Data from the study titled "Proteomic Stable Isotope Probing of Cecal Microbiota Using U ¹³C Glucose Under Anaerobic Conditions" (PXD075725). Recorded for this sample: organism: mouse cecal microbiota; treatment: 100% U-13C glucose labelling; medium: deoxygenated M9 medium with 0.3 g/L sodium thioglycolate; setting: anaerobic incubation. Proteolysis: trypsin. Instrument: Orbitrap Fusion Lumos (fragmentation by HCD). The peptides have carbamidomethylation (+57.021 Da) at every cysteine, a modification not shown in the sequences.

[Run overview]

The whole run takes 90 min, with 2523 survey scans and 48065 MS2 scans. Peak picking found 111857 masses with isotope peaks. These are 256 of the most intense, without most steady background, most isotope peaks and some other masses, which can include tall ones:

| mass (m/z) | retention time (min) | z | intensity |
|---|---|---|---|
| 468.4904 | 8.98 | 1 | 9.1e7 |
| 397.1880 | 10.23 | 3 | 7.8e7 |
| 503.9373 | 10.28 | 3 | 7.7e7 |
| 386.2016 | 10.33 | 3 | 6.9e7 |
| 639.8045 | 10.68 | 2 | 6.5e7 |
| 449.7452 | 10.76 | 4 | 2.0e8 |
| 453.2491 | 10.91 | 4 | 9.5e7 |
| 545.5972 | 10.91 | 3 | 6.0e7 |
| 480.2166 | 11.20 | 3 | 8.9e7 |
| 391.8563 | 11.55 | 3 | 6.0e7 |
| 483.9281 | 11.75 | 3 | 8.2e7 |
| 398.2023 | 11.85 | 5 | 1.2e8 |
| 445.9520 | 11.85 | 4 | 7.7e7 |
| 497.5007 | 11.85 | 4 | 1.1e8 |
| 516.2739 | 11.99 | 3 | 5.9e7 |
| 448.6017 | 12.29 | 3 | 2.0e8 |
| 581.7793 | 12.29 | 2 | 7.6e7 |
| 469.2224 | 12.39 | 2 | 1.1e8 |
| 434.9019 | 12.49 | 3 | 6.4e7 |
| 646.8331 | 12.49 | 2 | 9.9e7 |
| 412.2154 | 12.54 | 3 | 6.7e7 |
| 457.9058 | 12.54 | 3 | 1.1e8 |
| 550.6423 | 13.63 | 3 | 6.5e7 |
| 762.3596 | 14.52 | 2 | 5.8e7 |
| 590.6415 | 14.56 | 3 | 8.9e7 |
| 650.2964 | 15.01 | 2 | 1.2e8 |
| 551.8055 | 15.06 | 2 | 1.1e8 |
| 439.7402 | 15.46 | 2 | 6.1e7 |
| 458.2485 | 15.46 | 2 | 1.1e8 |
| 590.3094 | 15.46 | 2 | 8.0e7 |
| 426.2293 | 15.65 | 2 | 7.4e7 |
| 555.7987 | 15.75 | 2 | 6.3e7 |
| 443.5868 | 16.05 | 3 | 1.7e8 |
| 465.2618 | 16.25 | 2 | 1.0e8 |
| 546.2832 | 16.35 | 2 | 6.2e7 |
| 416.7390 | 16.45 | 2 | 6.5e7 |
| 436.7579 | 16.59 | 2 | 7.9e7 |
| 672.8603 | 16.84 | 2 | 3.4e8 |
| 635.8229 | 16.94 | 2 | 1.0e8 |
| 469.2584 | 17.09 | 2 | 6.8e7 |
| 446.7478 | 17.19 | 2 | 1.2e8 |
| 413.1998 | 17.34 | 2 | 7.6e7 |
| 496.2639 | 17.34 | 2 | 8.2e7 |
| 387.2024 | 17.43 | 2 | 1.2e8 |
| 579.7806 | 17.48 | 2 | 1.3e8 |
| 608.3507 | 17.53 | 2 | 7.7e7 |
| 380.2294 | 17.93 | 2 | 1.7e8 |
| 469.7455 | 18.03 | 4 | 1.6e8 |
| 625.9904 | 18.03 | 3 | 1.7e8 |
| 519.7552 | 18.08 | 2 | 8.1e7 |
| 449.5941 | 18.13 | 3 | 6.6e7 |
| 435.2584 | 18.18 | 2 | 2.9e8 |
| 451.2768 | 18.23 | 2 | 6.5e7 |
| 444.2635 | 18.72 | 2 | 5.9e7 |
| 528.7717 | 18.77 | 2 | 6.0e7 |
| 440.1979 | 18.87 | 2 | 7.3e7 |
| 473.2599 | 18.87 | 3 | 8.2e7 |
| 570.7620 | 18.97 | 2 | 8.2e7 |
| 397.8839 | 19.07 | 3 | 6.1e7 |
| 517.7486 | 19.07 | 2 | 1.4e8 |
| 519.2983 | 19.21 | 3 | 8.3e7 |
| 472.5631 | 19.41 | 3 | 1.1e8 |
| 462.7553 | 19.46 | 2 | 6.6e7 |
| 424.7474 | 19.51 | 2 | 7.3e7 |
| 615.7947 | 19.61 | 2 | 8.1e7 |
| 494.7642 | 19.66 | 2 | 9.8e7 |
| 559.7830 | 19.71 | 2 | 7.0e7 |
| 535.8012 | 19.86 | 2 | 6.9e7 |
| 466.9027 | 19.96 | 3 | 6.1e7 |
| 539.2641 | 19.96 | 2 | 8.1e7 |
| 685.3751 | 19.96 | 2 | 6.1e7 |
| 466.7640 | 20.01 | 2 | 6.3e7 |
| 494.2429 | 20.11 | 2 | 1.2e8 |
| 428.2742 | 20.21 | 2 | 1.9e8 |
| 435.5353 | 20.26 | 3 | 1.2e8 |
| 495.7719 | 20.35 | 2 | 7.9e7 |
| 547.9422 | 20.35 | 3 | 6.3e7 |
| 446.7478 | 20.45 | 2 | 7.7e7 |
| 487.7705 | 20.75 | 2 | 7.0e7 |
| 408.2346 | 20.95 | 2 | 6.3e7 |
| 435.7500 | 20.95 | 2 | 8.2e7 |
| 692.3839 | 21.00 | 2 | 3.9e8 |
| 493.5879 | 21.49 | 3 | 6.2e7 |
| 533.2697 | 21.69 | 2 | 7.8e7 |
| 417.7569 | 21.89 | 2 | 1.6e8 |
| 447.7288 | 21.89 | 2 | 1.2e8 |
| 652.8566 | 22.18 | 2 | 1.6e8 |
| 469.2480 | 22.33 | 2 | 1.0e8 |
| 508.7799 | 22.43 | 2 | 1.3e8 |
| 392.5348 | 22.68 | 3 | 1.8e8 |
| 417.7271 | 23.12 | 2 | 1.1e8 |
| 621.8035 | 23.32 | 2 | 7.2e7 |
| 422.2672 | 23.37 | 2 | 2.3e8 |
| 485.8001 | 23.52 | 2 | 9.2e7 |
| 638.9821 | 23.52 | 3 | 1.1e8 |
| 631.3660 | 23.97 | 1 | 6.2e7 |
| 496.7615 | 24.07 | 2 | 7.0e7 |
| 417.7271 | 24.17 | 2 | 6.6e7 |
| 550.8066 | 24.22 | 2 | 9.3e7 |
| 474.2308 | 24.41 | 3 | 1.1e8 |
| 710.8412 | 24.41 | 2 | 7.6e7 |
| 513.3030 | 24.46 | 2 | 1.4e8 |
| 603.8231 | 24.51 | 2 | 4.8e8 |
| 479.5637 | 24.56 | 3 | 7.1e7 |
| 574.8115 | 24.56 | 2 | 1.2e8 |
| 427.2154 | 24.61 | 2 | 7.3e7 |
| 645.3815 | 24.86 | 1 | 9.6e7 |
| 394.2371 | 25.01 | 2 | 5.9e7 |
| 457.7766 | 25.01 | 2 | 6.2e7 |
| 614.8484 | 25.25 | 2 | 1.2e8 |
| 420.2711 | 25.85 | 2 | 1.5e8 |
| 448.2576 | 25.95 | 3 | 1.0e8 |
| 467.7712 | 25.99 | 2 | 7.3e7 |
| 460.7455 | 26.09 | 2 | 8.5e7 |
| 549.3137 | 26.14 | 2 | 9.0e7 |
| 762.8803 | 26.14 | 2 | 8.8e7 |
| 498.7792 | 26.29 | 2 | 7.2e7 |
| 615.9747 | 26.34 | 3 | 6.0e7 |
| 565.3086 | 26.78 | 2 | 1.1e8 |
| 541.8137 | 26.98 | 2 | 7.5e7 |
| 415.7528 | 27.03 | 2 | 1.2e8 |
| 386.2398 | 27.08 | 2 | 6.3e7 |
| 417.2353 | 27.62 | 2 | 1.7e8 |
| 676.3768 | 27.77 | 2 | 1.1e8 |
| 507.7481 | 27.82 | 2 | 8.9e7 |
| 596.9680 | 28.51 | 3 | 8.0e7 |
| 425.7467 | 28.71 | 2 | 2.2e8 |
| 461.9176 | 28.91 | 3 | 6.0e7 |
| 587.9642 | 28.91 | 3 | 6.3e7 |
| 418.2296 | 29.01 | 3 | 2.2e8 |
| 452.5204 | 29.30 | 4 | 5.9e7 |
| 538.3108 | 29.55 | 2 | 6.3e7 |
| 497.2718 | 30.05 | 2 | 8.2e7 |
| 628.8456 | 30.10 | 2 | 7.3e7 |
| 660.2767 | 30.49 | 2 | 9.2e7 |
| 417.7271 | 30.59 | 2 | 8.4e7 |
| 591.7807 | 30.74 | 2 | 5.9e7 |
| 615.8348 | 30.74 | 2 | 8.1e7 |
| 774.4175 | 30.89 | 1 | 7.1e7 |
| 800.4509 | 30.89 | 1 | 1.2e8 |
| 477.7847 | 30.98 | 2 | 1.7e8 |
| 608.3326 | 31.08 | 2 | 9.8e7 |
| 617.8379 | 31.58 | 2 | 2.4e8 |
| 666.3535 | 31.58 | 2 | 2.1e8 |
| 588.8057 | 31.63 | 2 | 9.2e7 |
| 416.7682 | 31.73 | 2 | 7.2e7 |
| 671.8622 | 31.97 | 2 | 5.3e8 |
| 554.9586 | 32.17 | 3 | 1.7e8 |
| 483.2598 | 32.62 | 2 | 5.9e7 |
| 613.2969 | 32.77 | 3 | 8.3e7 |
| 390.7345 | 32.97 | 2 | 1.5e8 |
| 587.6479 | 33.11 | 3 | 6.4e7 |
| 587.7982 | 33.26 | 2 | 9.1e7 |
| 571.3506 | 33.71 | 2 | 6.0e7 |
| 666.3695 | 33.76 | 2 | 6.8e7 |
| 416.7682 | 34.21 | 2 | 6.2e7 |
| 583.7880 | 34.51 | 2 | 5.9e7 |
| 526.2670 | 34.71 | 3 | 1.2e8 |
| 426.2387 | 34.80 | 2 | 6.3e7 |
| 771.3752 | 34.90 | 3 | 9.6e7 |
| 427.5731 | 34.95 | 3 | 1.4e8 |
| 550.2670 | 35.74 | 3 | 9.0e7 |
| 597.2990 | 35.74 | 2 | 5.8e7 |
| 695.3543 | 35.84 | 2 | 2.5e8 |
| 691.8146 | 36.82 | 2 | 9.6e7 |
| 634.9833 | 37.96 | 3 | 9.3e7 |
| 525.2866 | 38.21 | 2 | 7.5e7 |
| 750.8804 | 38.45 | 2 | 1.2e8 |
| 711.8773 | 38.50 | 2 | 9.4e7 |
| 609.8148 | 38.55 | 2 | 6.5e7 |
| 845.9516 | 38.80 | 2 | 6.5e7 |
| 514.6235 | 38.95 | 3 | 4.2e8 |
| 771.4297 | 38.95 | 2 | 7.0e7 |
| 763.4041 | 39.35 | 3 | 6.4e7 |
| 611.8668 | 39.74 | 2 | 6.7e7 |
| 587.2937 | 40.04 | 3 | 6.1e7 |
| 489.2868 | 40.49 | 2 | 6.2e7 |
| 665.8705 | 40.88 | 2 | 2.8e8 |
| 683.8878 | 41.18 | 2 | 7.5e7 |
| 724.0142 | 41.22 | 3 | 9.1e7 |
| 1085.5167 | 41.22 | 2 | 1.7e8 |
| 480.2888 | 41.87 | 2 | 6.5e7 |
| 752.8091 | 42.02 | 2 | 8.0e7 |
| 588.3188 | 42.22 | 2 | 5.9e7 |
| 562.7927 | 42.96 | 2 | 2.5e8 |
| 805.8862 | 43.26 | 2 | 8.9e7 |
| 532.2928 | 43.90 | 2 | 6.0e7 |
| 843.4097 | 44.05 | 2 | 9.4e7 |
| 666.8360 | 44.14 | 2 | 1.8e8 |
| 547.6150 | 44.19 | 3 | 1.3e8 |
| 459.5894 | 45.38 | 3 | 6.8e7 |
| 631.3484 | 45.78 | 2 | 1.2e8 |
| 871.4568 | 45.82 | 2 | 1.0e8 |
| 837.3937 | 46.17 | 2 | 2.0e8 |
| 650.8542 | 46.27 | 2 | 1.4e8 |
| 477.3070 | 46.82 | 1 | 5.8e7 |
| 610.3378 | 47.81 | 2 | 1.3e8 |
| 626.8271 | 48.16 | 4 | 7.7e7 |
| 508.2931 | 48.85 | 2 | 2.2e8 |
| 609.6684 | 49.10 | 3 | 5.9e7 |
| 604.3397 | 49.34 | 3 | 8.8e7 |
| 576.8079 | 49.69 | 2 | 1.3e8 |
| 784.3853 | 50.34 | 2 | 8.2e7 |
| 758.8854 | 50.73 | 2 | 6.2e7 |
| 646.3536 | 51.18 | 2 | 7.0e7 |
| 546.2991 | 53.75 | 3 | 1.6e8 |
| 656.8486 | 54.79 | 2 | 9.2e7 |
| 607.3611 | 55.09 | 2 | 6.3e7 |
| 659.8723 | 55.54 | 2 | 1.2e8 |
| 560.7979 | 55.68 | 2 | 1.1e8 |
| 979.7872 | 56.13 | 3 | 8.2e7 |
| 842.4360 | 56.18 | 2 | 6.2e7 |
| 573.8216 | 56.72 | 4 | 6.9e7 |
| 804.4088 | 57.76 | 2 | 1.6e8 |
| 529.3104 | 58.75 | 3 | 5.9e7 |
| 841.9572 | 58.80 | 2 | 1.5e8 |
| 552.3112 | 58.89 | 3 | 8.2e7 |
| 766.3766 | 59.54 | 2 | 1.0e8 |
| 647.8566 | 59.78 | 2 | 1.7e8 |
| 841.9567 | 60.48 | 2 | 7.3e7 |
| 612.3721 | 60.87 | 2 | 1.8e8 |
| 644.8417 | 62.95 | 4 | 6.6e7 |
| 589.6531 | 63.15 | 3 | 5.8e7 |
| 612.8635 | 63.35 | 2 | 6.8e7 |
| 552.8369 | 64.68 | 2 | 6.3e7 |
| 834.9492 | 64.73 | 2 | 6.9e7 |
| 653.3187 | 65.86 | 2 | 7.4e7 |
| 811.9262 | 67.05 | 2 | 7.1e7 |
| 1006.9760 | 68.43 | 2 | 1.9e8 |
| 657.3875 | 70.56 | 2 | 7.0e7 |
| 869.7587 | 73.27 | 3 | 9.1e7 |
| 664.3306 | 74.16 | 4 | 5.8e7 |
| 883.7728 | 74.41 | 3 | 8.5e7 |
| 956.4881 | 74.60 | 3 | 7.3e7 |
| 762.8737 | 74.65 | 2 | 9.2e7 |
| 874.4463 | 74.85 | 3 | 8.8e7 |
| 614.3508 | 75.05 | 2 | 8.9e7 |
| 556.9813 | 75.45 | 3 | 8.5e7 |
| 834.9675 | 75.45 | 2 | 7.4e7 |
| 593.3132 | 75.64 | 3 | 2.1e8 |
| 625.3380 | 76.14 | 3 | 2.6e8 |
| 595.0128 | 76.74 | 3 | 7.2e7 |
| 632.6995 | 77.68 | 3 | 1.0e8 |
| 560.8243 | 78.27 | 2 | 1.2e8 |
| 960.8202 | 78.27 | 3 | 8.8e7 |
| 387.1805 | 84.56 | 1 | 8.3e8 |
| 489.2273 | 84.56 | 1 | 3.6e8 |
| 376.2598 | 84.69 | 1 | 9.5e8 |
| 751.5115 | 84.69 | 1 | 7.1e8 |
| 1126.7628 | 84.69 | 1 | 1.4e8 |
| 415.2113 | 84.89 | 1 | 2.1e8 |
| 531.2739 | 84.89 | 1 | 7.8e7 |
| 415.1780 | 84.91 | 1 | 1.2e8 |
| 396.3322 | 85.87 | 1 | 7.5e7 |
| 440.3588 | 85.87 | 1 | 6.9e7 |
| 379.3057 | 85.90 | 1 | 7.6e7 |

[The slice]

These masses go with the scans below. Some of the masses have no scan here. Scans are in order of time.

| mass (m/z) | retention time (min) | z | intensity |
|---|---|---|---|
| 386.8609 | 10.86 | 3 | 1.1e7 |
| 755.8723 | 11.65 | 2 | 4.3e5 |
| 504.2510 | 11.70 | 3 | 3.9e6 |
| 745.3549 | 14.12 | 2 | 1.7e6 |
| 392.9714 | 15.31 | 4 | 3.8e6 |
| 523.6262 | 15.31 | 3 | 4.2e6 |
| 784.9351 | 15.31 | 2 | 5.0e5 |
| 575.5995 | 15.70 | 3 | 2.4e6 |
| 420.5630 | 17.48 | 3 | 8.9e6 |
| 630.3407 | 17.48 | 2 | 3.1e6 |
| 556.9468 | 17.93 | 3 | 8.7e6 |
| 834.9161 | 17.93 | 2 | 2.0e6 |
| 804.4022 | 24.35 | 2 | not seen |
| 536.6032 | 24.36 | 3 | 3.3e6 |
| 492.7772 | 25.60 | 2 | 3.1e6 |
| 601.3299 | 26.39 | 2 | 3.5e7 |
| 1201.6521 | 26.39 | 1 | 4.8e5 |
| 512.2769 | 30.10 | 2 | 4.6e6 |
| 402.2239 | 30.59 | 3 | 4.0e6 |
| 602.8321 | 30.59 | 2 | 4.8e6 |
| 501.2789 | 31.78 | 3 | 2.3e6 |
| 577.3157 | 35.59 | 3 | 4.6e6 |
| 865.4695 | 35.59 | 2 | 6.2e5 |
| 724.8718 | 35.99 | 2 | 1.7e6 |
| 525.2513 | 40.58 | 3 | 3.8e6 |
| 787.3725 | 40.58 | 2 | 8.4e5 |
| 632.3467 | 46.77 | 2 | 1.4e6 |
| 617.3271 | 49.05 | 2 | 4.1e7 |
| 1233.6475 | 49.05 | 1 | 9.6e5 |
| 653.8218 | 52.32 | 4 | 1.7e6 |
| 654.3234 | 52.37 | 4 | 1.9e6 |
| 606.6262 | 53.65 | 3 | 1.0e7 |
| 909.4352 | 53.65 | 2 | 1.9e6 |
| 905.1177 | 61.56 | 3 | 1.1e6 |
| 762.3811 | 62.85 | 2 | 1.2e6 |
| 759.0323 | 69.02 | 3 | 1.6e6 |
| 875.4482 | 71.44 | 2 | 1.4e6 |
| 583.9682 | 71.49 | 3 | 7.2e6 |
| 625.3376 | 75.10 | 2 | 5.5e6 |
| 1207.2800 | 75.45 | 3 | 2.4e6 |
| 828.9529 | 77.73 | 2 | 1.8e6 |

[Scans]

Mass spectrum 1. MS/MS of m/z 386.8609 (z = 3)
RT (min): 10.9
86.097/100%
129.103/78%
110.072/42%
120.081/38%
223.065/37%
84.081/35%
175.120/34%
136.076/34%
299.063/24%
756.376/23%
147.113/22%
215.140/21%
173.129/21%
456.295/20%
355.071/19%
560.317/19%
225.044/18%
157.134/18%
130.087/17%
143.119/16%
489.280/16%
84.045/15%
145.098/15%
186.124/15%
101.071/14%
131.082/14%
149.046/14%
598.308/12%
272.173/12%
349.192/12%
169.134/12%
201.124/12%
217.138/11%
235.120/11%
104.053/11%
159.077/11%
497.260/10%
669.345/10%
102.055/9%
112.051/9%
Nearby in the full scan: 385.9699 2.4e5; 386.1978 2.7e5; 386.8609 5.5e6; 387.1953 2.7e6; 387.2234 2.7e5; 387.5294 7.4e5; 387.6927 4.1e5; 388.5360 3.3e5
Sequence: ASIMSATNAHR (prob. 0.99)
Peak assignments: 86.097: imm. L/I; 104.053: imm. M; 110.072: imm. H; 131.082: a2; 159.077: b2; 175.120: y1; 497.260: y4; 598.308: y5; 669.345: y6; 756.376: y7

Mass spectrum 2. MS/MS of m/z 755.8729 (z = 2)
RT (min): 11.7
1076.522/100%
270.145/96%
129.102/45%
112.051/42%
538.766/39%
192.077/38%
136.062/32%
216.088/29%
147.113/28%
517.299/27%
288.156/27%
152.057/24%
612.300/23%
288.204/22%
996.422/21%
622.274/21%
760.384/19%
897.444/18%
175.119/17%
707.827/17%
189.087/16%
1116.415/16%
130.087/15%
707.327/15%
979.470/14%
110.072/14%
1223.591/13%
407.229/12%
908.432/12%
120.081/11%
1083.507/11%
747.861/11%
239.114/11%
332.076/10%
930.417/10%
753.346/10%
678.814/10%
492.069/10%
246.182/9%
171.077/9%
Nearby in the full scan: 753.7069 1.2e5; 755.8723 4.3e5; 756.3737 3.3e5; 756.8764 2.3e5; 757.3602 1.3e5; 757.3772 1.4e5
Sequence: TSVFPASENSSEKK (prob. 0.90)
Peak assignments: 120.081: imm. F; 129.102: y1-H2O; 130.087: y1-NH3; 147.113: y1; 171.077: b2-H2O; 189.087: b2; 270.145: b3-H2O; 288.156: b3; 538.766: y10 2+; 612.300: y11 2+; 908.432: y8; 979.470: y9; 1076.522: y10; 1223.591: y11
Probably mixed in: VGICGEHGGEPSSVK, 2+, precursor 756.86. Ions: 246.182: y2; 517.299: y5; 760.384: y8; 897.444: y9; 996.422: b10; 1083.507: y11

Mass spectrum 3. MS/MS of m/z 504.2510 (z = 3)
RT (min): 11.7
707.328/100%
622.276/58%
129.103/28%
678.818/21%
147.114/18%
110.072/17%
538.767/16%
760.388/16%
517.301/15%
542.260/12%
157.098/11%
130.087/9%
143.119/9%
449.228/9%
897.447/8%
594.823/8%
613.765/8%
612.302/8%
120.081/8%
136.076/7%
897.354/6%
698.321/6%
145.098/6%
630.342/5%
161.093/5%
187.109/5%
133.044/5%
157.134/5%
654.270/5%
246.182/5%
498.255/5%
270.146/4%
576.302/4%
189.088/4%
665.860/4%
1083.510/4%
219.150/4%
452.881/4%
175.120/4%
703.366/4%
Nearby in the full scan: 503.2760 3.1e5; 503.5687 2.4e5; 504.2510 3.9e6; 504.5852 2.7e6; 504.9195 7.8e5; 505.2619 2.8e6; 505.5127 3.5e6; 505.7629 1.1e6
Same neutral mass as scan 2, in a different charge state and at about the same time. The peaks in common include scan 2's b2, y1, y10 2+ and y11 2+.
Sequence: TSVFPASENSSEKK (prob. 0.90)
Peak assignments: 120.081: imm. F; 129.103: y1-H2O; 130.087: y1-NH3; 147.114: y1; 161.093: a2; 189.088: b2; 270.146: b3-H2O; 498.255: p-H2O 3+; 538.767: y10 2+; 612.302: y11 2+
Probably mixed in: VGICGEHGGEPSSVK, 3+, precursor 504.91. Ions: 157.098: b2; 246.182: y2; 517.301: y5; 703.366: y7; 760.388: y8; 897.447: y9; 1083.510: y11

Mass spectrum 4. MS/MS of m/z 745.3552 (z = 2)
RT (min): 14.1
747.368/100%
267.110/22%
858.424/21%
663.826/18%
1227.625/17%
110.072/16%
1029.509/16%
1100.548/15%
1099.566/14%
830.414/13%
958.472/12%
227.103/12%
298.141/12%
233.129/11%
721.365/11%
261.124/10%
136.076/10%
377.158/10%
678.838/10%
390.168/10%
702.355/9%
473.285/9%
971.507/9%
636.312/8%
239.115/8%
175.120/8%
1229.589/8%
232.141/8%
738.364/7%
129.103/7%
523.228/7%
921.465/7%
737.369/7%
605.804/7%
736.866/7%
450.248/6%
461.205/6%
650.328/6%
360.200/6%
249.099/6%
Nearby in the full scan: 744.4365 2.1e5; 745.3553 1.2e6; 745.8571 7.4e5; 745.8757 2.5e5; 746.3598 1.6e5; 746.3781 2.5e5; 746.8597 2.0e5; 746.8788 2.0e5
Sequence: YPEAAQQNDIQGR (prob. 0.99)
Peak assignments: 136.076: imm. Y; 175.120: y1; 232.141: y2; 233.129: a2; 261.124: b2; 298.141: int. PEA; 360.200: y3; 390.168: b3; 461.205: b4; 473.285: y4; 663.826: y12 2+; 702.355: y6; 830.414: y7; 958.472: y8; 1029.509: y9; 1100.548: y10; 1229.589: y11

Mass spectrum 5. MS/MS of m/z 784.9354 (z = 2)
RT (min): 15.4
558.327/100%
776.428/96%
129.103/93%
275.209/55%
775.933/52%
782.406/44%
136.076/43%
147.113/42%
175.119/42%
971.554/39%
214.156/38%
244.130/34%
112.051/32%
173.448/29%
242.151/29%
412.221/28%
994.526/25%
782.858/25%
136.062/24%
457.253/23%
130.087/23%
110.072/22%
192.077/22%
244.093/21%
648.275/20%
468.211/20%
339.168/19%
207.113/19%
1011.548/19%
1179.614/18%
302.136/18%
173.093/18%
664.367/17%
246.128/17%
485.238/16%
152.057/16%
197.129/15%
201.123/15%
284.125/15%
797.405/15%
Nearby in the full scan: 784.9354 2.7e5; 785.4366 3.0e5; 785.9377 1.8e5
Sequence: QLNELGDKIPADKK (prob. 0.99)
Peak assignments: 129.103: y1-H2O; 130.087: y1-NH3; 147.113: y1; 214.156: a2; 242.151: b2; 244.093: int. NE; 244.130: int. DK; 275.209: y2; 284.125: int. PAD; 339.168: b3-NH3; 412.221: int. PADK; 468.211: b4-NH3; 485.238: b4; 558.327: y5; 664.367: y12 2+; 775.933: p-H2O 2+; 776.428: p-NH3 2+; 971.554: y9; 994.526: b9-NH3; 1011.548: b9

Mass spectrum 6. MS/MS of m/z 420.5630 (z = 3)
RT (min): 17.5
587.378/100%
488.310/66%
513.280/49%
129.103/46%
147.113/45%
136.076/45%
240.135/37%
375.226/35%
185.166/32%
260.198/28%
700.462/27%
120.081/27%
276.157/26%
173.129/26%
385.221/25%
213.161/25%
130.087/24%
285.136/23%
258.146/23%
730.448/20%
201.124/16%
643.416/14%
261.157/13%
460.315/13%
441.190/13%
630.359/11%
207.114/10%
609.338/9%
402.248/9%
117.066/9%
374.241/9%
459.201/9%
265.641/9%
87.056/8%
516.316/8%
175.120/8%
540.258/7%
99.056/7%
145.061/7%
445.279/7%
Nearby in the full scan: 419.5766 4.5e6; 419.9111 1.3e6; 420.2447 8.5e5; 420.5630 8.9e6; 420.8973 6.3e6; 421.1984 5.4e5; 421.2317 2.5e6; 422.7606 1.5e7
Sequence: FHSSVNQSILK (prob. 0.99)
Peak assignments: 87.056: imm. N; 120.081: imm. F; 129.103: y1-H2O; 130.087: y1-NH3; 147.113: y1; 260.198: y2; 285.136: b2; 441.190: b4-H2O; 459.201: b4; 460.315: y4; 540.258: b5-H2O

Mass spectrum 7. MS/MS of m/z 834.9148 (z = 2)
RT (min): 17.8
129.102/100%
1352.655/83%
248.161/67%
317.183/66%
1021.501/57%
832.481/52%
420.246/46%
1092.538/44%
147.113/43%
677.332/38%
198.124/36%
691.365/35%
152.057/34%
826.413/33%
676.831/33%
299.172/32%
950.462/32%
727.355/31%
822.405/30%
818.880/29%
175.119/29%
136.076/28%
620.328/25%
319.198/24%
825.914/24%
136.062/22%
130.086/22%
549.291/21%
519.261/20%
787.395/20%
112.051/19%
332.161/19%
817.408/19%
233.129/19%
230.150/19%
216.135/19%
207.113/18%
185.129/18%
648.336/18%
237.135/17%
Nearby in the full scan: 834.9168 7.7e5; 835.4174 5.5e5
Sequence: KSTPYAAQMAAETATK (prob. 0.99)
Peak assignments: 129.102: y1-H2O; 130.086: y1-NH3; 136.076: imm. Y; 147.113: y1; 198.124: b2-H2O; 216.135: b2; 230.150: y2-H2O; 248.161: y2; 299.172: b3-H2O; 317.183: b3; 319.198: y3; 332.161: int. PYA; 420.246: y4; 549.291: y5; 620.328: y6; 648.336: b6; 676.831: y13 2+; 677.332: y13 2+ isotope; 691.365: y7; 727.355: y14 2+; 822.405: y8; 825.914: p-H2O 2+; 826.413: p-NH3 2+; 950.462: y9; 1021.501: y10; 1092.538: y11; 1352.655: y13

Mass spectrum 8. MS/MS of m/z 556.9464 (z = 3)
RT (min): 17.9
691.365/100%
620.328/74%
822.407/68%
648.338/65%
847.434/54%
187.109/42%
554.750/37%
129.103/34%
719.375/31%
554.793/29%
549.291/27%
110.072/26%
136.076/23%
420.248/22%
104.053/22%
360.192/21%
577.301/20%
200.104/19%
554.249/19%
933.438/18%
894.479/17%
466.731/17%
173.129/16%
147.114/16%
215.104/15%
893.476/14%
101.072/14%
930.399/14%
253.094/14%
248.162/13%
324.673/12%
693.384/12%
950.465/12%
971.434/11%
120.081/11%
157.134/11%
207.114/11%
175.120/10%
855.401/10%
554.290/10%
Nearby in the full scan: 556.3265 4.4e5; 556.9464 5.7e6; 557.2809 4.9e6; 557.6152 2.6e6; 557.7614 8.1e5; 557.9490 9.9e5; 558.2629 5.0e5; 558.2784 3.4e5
The same neutral mass as scan 7, in a different charge state and at about the same time. Shared peaks include that scan's y1, y2, y4, y5, y6, y7, y8 and y9.
Sequence: KSTPYAAQMAAETATK (prob. 0.99)
Peak assignments: 101.072: imm. Q; 104.053: imm. M; 129.103: y1-H2O; 136.076: imm. Y; 147.114: y1; 200.104: int. AQ; 248.162: y2; 324.673: b6 2+; 360.192: b7 2+; 420.248: y4; 466.731: y9-H2O 2+; 549.291: y5; 577.301: b5; 620.328: y6; 648.338: b6; 691.365: y7; 719.375: b7; 822.407: y8; 847.434: b8; 933.438: y9-NH3; 950.465: y9

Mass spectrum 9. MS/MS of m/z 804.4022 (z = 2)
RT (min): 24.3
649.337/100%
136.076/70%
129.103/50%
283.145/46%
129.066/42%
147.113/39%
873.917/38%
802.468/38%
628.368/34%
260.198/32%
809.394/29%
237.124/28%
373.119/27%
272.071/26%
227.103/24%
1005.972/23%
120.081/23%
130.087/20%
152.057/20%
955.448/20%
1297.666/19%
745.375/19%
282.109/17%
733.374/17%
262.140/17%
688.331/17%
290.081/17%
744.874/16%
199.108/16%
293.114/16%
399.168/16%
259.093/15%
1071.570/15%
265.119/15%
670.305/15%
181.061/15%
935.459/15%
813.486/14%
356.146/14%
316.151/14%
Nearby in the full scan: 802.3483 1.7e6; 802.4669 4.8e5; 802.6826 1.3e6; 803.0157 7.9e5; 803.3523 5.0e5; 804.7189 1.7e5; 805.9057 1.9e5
Sequence: FYPEEEGKPVGIDK (prob. 0.90)
Peak assignments: 120.081: imm. F; 129.103: y1-H2O; 130.087: y1-NH3; 136.076: imm. Y; 147.113: y1; 262.140: y2; 283.145: a2; 356.146: int. PEE; 628.368: y6; 649.337: y12 2+; 670.305: int. PEEEGK; 813.486: y8; 1071.570: y10; 1297.666: y12

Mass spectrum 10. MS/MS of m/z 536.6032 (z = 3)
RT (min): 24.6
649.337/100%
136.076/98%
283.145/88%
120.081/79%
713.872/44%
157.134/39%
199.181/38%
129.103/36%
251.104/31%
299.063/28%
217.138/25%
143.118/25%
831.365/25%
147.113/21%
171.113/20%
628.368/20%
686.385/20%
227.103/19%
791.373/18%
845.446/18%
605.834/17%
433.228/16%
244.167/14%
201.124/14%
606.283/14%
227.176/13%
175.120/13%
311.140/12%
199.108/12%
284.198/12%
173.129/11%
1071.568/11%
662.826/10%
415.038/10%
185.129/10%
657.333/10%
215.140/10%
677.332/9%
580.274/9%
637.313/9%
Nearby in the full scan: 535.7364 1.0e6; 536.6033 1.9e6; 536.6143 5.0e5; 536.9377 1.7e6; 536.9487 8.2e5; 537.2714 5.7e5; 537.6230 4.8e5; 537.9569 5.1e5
The same neutral mass as scan 9, in a different charge state and at about the same time. Recurring here: that scan's y1, y6, y10 and y12 2+.
Sequence: FYPEEEGKPVGIDK (prob. 0.90)
Peak assignments: 120.081: imm. F; 129.103: y1-H2O; 136.076: imm. Y; 143.118: int. GI-CO; 147.113: y1; 171.113: int. GI; 199.108: int. PE-CO; 227.103: int. PE; 283.145: a2; 311.140: b2; 433.228: y12 3+; 580.274: b10-NH3 2+; 628.368: y6; 649.337: y12 2+; 1071.568: y10

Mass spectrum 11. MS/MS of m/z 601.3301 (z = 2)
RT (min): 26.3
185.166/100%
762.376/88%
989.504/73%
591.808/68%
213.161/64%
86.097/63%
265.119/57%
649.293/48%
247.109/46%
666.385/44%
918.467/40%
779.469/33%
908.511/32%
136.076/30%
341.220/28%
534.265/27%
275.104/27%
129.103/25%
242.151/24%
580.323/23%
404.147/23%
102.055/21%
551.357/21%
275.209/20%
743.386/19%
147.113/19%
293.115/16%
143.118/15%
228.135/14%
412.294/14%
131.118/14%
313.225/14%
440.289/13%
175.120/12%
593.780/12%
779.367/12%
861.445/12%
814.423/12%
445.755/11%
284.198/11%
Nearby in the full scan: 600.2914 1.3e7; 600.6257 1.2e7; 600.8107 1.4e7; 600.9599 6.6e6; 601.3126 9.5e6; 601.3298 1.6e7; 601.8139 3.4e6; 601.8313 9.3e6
Sequence: VLAGVLDSNASR (prob. 0.99)
Peak assignments: 86.097: imm. L/I; 175.120: y1; 185.166: a2; 213.161: b2; 228.135: int. AGV; 242.151: int. LAG; 284.198: b3; 313.225: a4; 341.220: b4; 412.294: a5; 440.289: b5; 534.265: y5; 649.293: y6; 762.376: y7; 861.445: y8; 918.467: y9; 989.504: y10

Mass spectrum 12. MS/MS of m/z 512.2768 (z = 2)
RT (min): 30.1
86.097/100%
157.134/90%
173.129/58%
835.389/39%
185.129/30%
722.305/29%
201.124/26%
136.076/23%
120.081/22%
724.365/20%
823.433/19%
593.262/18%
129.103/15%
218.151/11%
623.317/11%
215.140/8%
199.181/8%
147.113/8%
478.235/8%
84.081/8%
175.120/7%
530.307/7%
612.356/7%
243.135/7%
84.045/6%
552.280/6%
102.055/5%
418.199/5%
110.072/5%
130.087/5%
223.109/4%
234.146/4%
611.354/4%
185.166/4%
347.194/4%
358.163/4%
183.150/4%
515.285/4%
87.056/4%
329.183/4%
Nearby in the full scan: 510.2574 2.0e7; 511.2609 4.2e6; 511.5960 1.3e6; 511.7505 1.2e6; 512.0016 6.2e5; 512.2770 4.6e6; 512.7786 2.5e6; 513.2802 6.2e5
Sequence: SIVTATFER (prob. 0.90)
Peak assignments: 84.045: imm. E-H2O; 86.097: imm. L/I; 102.055: imm. E; 120.081: imm. F; 173.129: a2; 175.120: y1; 201.124: b2; 552.280: y4; 623.317: y5; 724.365: y6; 823.433: y7

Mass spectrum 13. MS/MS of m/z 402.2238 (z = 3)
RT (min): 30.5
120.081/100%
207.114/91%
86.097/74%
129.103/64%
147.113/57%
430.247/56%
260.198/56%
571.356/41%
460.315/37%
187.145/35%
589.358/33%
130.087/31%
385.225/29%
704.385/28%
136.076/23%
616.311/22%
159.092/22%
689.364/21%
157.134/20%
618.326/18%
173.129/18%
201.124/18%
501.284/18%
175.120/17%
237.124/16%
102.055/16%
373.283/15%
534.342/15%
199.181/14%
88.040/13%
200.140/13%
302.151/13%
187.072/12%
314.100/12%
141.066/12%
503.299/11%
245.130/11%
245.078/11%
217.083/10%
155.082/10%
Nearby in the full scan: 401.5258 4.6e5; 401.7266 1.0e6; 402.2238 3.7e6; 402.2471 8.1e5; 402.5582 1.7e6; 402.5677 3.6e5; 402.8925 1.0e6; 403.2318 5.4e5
Sequence: KGPFADESLLK (prob. 0.99)
Peak assignments: 86.097: imm. L/I; 88.040: imm. D; 102.055: imm. E; 120.081: imm. F; 129.103: y1-H2O; 130.087: y1-NH3; 147.113: y1; 155.082: int. GP; 173.129: int. SL-CO; 187.072: int. AD; 187.145: y3 2+; 201.124: int. SL; 207.114: b4-NH3 2+; 217.083: int. ES; 245.078: int. DE; 245.130: int. PF; 260.198: y2; 302.151: int. GPF; 373.283: y3; 430.247: b4; 460.315: y4; 501.284: b5; 589.358: y5; 616.311: b6; 704.385: y6

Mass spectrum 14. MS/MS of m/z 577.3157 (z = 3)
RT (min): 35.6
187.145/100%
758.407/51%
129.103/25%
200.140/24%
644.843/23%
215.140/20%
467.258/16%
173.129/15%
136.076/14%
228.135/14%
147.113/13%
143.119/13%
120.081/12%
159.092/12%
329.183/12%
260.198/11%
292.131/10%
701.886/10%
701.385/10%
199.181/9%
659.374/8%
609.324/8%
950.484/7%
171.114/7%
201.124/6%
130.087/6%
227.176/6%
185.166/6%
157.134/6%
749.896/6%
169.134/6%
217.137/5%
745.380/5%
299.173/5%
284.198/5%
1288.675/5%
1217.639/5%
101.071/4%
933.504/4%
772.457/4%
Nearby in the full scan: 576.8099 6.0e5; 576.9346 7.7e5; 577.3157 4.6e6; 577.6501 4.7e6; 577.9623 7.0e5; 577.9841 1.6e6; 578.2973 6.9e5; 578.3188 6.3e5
Sequence: TINIASEDKVGNVEIK (prob. 0.90)
Peak assignments: 129.103: y1-H2O; 130.087: y1-NH3; 147.113: y1; 187.145: a2; 200.140: int. IN-CO; 215.140: b2; 228.135: int. IN; 260.198: y2; 299.173: int. NIA; 329.183: b3; 609.324: y11 2+; 644.843: y12 2+; 659.374: y6; 701.385: y13 2+; 701.886: y13 2+ isotope; 749.896: y14-NH3 2+; 758.407: y14 2+; 1217.639: y11; 1288.675: y12

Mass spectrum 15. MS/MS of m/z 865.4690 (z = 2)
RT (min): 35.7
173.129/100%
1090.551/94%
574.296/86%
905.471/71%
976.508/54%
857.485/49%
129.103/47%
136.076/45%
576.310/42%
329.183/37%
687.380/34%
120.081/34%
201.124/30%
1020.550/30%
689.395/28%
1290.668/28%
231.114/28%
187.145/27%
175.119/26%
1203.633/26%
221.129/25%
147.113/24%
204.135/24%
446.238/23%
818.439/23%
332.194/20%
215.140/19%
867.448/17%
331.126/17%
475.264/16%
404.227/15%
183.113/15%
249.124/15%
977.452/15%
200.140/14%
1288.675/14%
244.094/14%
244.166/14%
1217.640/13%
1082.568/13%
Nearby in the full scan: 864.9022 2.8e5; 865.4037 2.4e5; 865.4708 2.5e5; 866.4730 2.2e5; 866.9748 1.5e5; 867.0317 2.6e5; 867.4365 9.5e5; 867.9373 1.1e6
The same neutral mass as scan 14, in a different charge state and at about the same time. The peaks in common include scan 14's b2, b3, y1, y11 and y12.
Sequence: TINIASEDKVGNVEIK (prob. 0.90)
Peak assignments: 129.103: y1-H2O; 147.113: y1; 187.145: a2; 215.140: b2; 329.183: b3; 1217.640: y11; 1288.675: y12
Probably mixed in: FTEGNCYGLIGANGAGK, 2+, precursor 864.90. Ions: 204.135: y2; 249.124: b2; 332.194: y4; 446.238: y5; 574.296: y7; 687.380: y8; 857.485: y10; 1020.550: y11

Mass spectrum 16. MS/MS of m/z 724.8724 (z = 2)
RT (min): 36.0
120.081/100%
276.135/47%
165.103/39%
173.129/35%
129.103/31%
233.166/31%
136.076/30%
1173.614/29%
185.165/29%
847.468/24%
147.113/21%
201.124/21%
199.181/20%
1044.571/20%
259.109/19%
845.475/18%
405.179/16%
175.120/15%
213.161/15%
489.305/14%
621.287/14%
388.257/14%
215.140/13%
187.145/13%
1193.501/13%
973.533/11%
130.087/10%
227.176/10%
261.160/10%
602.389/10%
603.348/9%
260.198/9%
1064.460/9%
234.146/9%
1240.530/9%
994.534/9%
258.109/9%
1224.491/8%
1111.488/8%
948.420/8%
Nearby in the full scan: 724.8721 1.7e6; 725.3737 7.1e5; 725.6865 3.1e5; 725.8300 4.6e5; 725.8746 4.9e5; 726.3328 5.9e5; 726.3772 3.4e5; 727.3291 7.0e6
Sequence: FQEAQNELTGALK (prob. 0.99)
Peak assignments: 120.081: imm. F; 129.103: y1-H2O; 130.087: y1-NH3; 147.113: y1; 187.145: int. LT-CO; 215.140: int. LT; 258.109: int. QE; 259.109: b2-NH3; 260.198: y2; 276.135: b2; 388.257: y4; 405.179: b3; 489.305: y5; 602.389: y6; 845.475: y8; 973.533: y9; 1044.571: y10; 1173.614: y11

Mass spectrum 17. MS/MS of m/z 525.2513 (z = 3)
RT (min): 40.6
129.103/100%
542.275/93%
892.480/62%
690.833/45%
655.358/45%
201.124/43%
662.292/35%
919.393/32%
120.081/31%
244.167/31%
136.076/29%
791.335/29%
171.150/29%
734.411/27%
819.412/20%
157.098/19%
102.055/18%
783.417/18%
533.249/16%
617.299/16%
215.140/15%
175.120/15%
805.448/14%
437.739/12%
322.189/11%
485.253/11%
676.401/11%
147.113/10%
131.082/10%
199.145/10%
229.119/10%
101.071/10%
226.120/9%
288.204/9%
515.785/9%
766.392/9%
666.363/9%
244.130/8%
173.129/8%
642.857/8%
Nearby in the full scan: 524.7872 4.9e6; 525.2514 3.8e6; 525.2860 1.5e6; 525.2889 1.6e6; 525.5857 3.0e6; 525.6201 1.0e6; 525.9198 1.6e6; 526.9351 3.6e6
Sequence: DRFNEEQLGYFR (prob. 0.99)
Peak assignments: 101.071: imm. Q; 102.055: imm. E; 120.081: imm. F; 136.076: imm. Y; 175.120: y1; 322.189: y2; 485.253: y3; 533.249: b4; 542.275: y4; 655.358: y5; 662.292: b5; 766.392: y6-NH3; 783.417: y6; 791.335: b6; 919.393: b7

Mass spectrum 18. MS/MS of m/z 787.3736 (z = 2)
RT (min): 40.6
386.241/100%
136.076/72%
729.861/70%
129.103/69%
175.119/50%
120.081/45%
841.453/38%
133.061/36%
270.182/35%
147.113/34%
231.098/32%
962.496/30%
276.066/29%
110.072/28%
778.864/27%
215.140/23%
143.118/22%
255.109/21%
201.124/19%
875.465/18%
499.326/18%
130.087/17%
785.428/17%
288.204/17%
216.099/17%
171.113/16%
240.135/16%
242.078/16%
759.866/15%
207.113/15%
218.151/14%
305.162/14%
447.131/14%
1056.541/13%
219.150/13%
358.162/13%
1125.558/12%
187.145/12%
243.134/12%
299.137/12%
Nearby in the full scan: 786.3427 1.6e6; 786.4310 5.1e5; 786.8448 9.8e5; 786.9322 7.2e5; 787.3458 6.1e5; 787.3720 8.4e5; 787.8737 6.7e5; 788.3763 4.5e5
Sequence: DRFNEEQLGYFR (prob. 0.60)
Peak assignments: 120.081: imm. F; 136.076: imm. Y; 175.119: y1; 255.109: b2-NH3; 305.162: y2-NH3; 729.861: y11 2+; 778.864: p-NH3 2+
Probably mixed in: DCGNYSFNDLPAAK, 2+, precursor 786.34. Ions: 147.113: y1; 218.151: y2; 276.066: b2; 386.241: y4; 447.131: b4; 499.326: y5; 875.465: y8; 962.496: y9; 1125.558: y10

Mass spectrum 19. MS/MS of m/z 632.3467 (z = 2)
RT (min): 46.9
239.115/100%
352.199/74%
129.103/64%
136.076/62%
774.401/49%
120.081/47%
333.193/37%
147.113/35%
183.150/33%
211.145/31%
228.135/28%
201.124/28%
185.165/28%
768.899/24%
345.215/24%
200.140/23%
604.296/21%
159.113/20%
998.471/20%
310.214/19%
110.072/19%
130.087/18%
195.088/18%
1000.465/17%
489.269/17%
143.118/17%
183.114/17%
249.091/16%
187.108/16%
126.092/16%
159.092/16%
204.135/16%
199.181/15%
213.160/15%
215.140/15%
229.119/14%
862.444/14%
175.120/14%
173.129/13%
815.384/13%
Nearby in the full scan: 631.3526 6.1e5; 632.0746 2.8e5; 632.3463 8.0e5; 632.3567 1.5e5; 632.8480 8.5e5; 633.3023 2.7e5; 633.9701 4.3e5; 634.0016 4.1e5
Sequence: M[+15.9949]TTAEIIEVIK (prob. 0.60)
Peak assignments: 129.103: y1-H2O; 130.087: y1-NH3; 147.113: y1; 249.091: b2

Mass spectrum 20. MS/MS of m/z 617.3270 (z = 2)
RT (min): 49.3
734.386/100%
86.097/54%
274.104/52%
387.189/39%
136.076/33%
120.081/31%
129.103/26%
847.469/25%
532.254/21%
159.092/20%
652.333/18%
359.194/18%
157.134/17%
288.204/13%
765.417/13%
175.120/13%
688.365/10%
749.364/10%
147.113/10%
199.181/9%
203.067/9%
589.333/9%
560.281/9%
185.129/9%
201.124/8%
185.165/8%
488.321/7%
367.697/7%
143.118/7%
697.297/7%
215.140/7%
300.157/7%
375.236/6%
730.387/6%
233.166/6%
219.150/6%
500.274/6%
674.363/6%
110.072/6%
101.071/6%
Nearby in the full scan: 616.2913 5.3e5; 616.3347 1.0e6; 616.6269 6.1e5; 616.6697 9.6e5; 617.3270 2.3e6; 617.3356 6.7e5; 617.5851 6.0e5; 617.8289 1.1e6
Sequence: SDAIIPVSEFR (prob. 0.85)
Peak assignments: 86.097: imm. L/I; 120.081: imm. F; 157.134: int. AI-CO; 175.120: y1; 185.129: int. AI; 203.067: b2; 274.104: b3; 300.157: int. DAI; 359.194: a4; 367.697: y6 2+; 387.189: b4; 500.274: b5; 734.386: y6; 765.417: b8-H2O; 847.469: y7

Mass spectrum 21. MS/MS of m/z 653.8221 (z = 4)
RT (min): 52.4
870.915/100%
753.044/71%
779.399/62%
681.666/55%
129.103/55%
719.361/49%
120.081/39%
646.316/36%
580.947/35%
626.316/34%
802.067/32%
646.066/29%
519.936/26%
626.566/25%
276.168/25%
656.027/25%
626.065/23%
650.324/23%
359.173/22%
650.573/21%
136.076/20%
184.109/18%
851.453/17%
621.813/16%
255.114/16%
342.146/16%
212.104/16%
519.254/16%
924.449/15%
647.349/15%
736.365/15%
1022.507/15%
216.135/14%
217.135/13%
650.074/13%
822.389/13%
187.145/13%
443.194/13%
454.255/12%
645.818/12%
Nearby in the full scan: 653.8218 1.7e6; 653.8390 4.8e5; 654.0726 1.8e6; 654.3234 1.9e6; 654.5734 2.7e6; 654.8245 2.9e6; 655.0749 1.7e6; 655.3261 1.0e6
Sequence: LLQYYQDMPDIDLNASDKGEKR (prob. 0.60)
Peak assignments: 136.076: imm. Y; 519.936: y14 3+; 779.399: y14 2+; 924.449: b7

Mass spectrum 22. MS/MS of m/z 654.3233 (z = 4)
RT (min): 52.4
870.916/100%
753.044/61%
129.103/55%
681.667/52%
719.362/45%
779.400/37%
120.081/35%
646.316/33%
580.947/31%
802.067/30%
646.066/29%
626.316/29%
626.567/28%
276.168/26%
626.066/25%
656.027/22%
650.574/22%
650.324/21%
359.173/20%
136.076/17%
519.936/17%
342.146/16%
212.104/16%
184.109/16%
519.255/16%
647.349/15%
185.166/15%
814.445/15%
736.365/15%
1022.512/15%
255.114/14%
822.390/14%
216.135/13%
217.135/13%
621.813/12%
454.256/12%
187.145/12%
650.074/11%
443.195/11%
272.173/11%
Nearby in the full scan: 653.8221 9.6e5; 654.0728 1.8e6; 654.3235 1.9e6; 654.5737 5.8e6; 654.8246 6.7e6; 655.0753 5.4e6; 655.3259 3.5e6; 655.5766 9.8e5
Sequence: unknown

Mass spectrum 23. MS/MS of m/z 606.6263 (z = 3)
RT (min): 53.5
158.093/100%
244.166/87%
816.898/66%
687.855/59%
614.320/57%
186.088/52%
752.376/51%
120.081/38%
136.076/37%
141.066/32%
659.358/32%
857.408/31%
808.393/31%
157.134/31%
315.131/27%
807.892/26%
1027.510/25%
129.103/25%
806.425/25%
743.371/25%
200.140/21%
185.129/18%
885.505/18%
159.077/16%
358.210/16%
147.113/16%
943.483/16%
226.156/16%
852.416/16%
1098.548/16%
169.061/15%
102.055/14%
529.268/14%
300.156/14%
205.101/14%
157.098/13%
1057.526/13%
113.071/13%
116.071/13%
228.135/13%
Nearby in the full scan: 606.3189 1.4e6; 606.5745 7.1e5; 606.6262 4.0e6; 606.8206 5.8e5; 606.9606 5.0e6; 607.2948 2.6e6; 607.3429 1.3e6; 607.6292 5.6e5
Sequence: NAEEFGLNHFGMLNPK (prob. 0.99)
Peak assignments: 102.055: imm. E; 120.081: imm. F; 129.103: y1-H2O; 147.113: y1; 158.093: a2; 169.061: b2-NH3; 186.088: b2; 200.140: int. LN-CO; 226.156: y2-H2O; 228.135: int. LN; 244.166: y2; 315.131: b3; 358.210: y3; 529.268: y9 2+; 614.320: y11 2+; 659.358: y6; 687.855: y12 2+; 743.371: y13-H2O 2+; 752.376: y13 2+; 806.425: y7; 807.892: y14-H2O 2+; 808.393: y14-H2O 2+ isotope; 816.898: y14 2+; 852.416: y15 2+; 943.483: y8; 1057.526: y9

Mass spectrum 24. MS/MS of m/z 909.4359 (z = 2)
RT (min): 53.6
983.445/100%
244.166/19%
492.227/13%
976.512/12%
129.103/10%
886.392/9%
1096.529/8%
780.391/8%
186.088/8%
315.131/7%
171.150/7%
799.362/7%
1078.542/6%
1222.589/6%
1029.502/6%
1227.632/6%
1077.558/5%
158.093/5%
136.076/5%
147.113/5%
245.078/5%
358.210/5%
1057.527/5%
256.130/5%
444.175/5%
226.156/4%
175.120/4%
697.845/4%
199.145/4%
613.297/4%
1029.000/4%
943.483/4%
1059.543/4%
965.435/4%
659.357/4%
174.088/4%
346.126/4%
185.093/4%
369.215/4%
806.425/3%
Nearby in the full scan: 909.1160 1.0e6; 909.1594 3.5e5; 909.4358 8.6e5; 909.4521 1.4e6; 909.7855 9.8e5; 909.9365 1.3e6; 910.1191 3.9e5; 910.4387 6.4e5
Same neutral mass as scan 23, at another charge and at about the same time. Shared peaks include that scan's b3, y1, y2, y3, y6, y7, y8 and y9.
Sequence: NAEEFGLNHFGMLNPK (prob. 0.99)
Peak assignments: 129.103: y1-H2O; 147.113: y1; 158.093: a2; 186.088: b2; 226.156: y2-H2O; 244.166: y2; 315.131: b3; 358.210: y3; 444.175: b4; 659.357: y6; 806.425: y7; 943.483: y8; 1057.527: y9; 1227.632: y11

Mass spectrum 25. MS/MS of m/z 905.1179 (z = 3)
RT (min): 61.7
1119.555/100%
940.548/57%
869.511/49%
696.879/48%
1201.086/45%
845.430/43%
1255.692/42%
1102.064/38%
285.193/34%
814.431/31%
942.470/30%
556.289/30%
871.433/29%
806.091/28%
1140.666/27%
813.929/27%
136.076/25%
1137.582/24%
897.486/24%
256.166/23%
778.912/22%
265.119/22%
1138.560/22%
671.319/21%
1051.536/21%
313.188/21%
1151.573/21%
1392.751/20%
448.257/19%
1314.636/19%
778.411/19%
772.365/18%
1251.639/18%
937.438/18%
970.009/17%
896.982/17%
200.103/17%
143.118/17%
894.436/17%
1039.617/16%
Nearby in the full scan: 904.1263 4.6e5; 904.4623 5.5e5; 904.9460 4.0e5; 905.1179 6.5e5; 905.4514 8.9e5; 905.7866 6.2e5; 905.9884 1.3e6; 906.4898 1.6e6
Sequence: AAGIYPYFRPISSEQNTEVLMNGR (prob. 0.60)
Peak assignments: 136.076: imm. Y; 200.103: b3; 285.193: a4; 313.188: b4; 1119.555: y19 2+; 1201.086: y20 2+
Probably mixed in: AIAYHDTVAPLLEEIR, 2+, precursor 905.99. Ions: 256.166: b3; 556.289: b5; 671.319: b6; 772.365: b7; 869.511: y7; 871.433: b8; 940.548: y8; 942.470: b9; 1039.617: y9; 1140.666: y10; 1255.692: y11; 1392.751: y12

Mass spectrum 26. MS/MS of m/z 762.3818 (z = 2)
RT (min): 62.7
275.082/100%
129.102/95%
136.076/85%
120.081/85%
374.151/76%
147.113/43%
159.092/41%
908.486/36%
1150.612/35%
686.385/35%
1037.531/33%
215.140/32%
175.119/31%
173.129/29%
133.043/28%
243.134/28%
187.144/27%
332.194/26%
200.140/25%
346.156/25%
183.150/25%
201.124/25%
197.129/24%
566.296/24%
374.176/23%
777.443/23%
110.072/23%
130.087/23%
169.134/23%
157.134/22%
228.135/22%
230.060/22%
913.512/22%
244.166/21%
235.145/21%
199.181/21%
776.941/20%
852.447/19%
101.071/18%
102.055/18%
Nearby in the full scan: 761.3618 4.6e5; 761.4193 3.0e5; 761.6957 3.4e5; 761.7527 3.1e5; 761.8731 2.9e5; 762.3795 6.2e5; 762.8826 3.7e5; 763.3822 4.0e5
Sequence: CNVLETLQSFNAK (prob. 0.99)
Peak assignments: 101.071: imm. Q; 102.055: imm. E; 120.081: imm. F; 129.102: y1-H2O; 130.087: y1-NH3; 133.043: a1; 147.113: y1; 187.144: int. TL-CO; 197.129: int. TL-H2O; 200.140: y2-H2O; 201.124: y2-NH3; 215.140: int. TL; 243.134: int. LE; 275.082: b2; 332.194: y3; 346.156: a3; 374.151: b3; 566.296: y5; 908.486: y8; 1037.531: y9; 1150.612: y10

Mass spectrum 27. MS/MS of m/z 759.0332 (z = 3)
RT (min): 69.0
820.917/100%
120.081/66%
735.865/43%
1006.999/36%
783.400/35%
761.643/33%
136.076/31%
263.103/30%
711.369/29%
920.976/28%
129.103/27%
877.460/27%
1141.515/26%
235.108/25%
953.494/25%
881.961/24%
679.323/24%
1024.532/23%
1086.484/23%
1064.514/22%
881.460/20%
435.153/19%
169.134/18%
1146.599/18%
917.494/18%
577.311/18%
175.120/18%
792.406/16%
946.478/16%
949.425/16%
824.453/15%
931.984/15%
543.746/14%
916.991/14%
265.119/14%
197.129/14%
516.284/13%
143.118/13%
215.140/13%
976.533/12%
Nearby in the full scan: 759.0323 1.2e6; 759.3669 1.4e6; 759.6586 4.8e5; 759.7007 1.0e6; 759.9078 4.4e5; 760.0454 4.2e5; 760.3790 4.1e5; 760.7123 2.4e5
Sequence: FDGDSLGILSAIHEQSSDIDR (prob. 0.99)
Peak assignments: 120.081: imm. F; 175.120: y1; 235.108: a2; 263.103: b2; 435.153: b4; 543.746: y9 2+; 679.323: y12 2+; 735.865: y13 2+; 783.400: y14-H2O 2+; 792.406: y14 2+; 820.917: y15 2+; 877.460: y16 2+; 920.976: y17 2+; 949.425: y8; 1006.999: y19 2+; 1064.514: y20 2+; 1086.484: y9

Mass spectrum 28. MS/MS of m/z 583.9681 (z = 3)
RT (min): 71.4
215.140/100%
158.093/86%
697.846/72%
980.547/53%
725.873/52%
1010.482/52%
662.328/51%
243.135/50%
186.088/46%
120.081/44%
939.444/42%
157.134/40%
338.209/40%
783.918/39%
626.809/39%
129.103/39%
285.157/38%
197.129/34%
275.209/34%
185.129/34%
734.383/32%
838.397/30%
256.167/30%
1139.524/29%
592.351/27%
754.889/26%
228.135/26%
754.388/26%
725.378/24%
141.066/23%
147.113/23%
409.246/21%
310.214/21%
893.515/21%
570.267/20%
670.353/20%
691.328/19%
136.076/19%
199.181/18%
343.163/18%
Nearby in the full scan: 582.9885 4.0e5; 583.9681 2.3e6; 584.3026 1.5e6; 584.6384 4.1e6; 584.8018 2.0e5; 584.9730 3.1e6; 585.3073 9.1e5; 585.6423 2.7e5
Sequence: ELIAALEATFDDADKK (prob. 0.99)
Peak assignments: 120.081: imm. F; 129.103: y1-H2O; 147.113: y1; 157.134: int. IA-CO; 185.129: int. IA; 215.140: a2; 243.135: b2; 256.167: int. IAA; 275.209: y2; 338.209: b3-H2O; 409.246: b4-H2O; 570.267: y10 2+; 626.809: y11 2+; 662.328: y12 2+; 691.328: y6; 697.846: y13 2+; 754.388: y14 2+; 754.889: y14 2+ isotope; 838.397: y7; 939.444: y8; 1010.482: y9; 1139.524: y10

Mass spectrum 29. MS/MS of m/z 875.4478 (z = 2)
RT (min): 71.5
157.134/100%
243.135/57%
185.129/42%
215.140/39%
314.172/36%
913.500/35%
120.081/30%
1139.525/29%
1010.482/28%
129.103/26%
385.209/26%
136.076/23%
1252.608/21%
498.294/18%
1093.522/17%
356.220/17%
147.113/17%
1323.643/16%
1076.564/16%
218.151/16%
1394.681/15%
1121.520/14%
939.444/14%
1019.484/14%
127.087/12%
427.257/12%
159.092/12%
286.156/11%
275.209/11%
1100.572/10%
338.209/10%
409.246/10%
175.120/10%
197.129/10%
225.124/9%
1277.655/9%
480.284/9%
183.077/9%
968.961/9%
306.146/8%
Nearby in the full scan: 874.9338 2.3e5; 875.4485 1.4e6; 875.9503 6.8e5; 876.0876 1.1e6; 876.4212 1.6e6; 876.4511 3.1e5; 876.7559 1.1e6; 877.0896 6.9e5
Same neutral mass as scan 28, at another charge and at about the same time. Shared peaks include scan 28's b2, y1, y2, y8, y9 and y10.
Sequence: ELIAALEATFDDADKK (prob. 0.99)
Peak assignments: 120.081: imm. F; 129.103: y1-H2O; 147.113: y1; 157.134: int. IA-CO; 185.129: int. IA; 215.140: a2; 225.124: b2-H2O; 243.135: b2; 275.209: y2; 314.172: int. ALE; 338.209: b3-H2O; 356.220: b3; 385.209: int. AALE; 409.246: b4-H2O; 427.257: b4; 480.284: b5-H2O; 498.294: b5; 939.444: y8; 1010.482: y9; 1121.520: y10-H2O; 1139.525: y10; 1252.608: y11; 1323.643: y12; 1394.681: y13

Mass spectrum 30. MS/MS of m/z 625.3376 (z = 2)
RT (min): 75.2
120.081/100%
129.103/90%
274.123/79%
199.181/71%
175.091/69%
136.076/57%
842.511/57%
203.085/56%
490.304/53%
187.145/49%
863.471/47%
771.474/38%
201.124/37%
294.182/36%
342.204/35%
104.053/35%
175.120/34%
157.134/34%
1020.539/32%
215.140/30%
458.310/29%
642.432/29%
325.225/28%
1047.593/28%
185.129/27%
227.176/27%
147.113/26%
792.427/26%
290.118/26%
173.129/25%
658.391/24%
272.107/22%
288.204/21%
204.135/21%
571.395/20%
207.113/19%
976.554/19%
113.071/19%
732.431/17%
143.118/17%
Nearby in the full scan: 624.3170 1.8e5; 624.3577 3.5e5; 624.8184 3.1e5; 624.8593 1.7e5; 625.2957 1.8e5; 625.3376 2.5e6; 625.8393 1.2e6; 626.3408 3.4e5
Sequence: MAALMELPVKF (prob. 0.99)
Peak assignments: 104.053: imm. M; 120.081: imm. F; 175.091: a2; 203.085: b2; 274.123: b3; 294.182: y2; 325.225: int. PVK; 490.304: y4; 732.431: y6; 863.471: y7; 976.554: y8; 1047.593: y9

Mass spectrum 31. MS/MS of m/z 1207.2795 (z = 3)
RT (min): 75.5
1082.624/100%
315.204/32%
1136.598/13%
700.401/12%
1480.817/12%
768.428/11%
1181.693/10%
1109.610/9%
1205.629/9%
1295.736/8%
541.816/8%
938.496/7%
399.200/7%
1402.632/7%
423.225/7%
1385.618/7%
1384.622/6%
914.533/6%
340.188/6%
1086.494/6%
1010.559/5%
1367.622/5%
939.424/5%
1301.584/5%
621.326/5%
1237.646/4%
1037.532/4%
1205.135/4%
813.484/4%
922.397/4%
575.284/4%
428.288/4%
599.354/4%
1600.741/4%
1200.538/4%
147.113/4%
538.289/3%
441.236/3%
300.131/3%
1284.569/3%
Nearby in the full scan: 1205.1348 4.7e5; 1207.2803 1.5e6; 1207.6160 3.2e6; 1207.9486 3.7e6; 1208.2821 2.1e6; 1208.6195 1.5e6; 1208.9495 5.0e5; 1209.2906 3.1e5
Sequence: LGEFQSNYFNTTPTPLETVGQNVPATITGNIPAK (prob. 0.99)
Peak assignments: 147.113: y1; 300.131: int. GQN; 315.204: y3; 340.188: int. PLE; 399.200: int. VGQN; 428.288: y4; 441.236: int. TPLE; 538.289: int. PTPLE; 541.816: y11 2+; 575.284: b5; 599.354: y6; 700.401: y7; 813.484: y8; 914.533: y9; 922.397: b8-NH3; 939.424: b8; 1010.559: y20 2+; 1082.624: y11; 1086.494: b9; 1109.610: y22 2+; 1181.693: y12; 1200.538: b10; 1284.569: b11-NH3; 1295.736: y13; 1301.584: b11; 1384.622: b12-H2O; 1385.618: b12-NH3; 1402.632: b12; 1480.817: y15; 1600.741: b14

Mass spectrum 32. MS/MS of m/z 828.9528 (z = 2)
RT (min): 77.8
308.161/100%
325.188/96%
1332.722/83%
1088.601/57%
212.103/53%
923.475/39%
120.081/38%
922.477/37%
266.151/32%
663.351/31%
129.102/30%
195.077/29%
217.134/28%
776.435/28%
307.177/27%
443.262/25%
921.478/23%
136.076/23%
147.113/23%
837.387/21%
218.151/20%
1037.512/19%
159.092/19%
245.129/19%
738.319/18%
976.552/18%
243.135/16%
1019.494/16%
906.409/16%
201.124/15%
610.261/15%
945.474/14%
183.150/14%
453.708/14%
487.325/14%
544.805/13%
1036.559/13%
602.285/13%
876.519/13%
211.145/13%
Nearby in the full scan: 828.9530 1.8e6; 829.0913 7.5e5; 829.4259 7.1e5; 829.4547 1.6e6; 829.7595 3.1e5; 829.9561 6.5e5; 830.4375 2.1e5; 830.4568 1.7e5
Sequence: NPLPFPDFLEVQLK (prob. 0.90)
Peak assignments: 120.081: imm. F; 129.102: y1-H2O; 147.113: y1; 183.150: int. PL-CO; 195.077: b2-NH3; 211.145: int. PL; 212.103: b2; 217.134: int. PF-CO; 243.135: int. LE; 245.129: int. PF; 307.177: b3-H2O; 308.161: b3-NH3; 325.188: b3; 487.325: y4; 544.805: y9 2+; 602.285: int. PDFLE; 876.519: y7; 1088.601: y9; 1332.722: y11

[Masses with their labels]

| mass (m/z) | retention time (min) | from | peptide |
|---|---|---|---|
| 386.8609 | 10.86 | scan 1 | ASIMSATNAHR |
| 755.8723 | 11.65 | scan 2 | TSVFPASENSSEKK |
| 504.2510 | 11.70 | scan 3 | TSVFPASENSSEKK |
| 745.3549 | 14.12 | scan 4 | YPEAAQQNDIQGR |
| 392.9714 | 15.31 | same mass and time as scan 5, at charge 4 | QLNELGDKIPADKK |
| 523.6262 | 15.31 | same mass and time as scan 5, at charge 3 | QLNELGDKIPADKK |
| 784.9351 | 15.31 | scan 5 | QLNELGDKIPADKK |
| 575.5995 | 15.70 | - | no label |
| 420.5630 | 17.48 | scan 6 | FHSSVNQSILK |
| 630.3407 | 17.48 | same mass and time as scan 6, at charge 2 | FHSSVNQSILK |
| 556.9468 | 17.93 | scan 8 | KSTPYAAQMAAETATK |
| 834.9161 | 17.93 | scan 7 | KSTPYAAQMAAETATK |
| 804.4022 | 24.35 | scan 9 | FYPEEEGKPVGIDK |
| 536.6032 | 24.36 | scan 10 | FYPEEEGKPVGIDK |
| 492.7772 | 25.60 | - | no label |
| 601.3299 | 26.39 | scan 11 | VLAGVLDSNASR |
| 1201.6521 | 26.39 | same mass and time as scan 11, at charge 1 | VLAGVLDSNASR |
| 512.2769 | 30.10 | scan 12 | SIVTATFER |
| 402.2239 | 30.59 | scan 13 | KGPFADESLLK |
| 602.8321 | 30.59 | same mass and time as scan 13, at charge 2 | KGPFADESLLK |
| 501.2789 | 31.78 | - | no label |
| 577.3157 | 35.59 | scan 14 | TINIASEDKVGNVEIK |
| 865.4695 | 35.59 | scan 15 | TINIASEDKVGNVEIK |
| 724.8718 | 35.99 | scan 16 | FQEAQNELTGALK |
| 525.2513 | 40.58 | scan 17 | DRFNEEQLGYFR |
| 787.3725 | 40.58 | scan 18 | DRFNEEQLGYFR (uncertain) |
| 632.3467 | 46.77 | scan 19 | M[+15.9949]TTAEIIEVIK (uncertain) |
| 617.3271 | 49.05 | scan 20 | SDAIIPVSEFR |
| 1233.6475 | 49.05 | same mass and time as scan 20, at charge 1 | SDAIIPVSEFR |
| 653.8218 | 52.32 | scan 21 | LLQYYQDMPDIDLNASDKGEKR (uncertain) |
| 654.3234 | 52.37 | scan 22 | no label |
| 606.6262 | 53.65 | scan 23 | NAEEFGLNHFGMLNPK |
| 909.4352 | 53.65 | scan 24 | NAEEFGLNHFGMLNPK |
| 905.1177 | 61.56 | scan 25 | AAGIYPYFRPISSEQNTEVLMNGR (uncertain) |
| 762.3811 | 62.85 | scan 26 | CNVLETLQSFNAK |
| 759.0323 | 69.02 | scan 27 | FDGDSLGILSAIHEQSSDIDR |
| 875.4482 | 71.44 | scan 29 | ELIAALEATFDDADKK |
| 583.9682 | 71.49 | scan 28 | ELIAALEATFDDADKK |
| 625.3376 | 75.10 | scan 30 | MAALMELPVKF |
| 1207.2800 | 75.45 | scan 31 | LGEFQSNYFNTTPTPLETVGQNVPATITGNIPAK |
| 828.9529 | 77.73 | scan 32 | NPLPFPDFLEVQLK |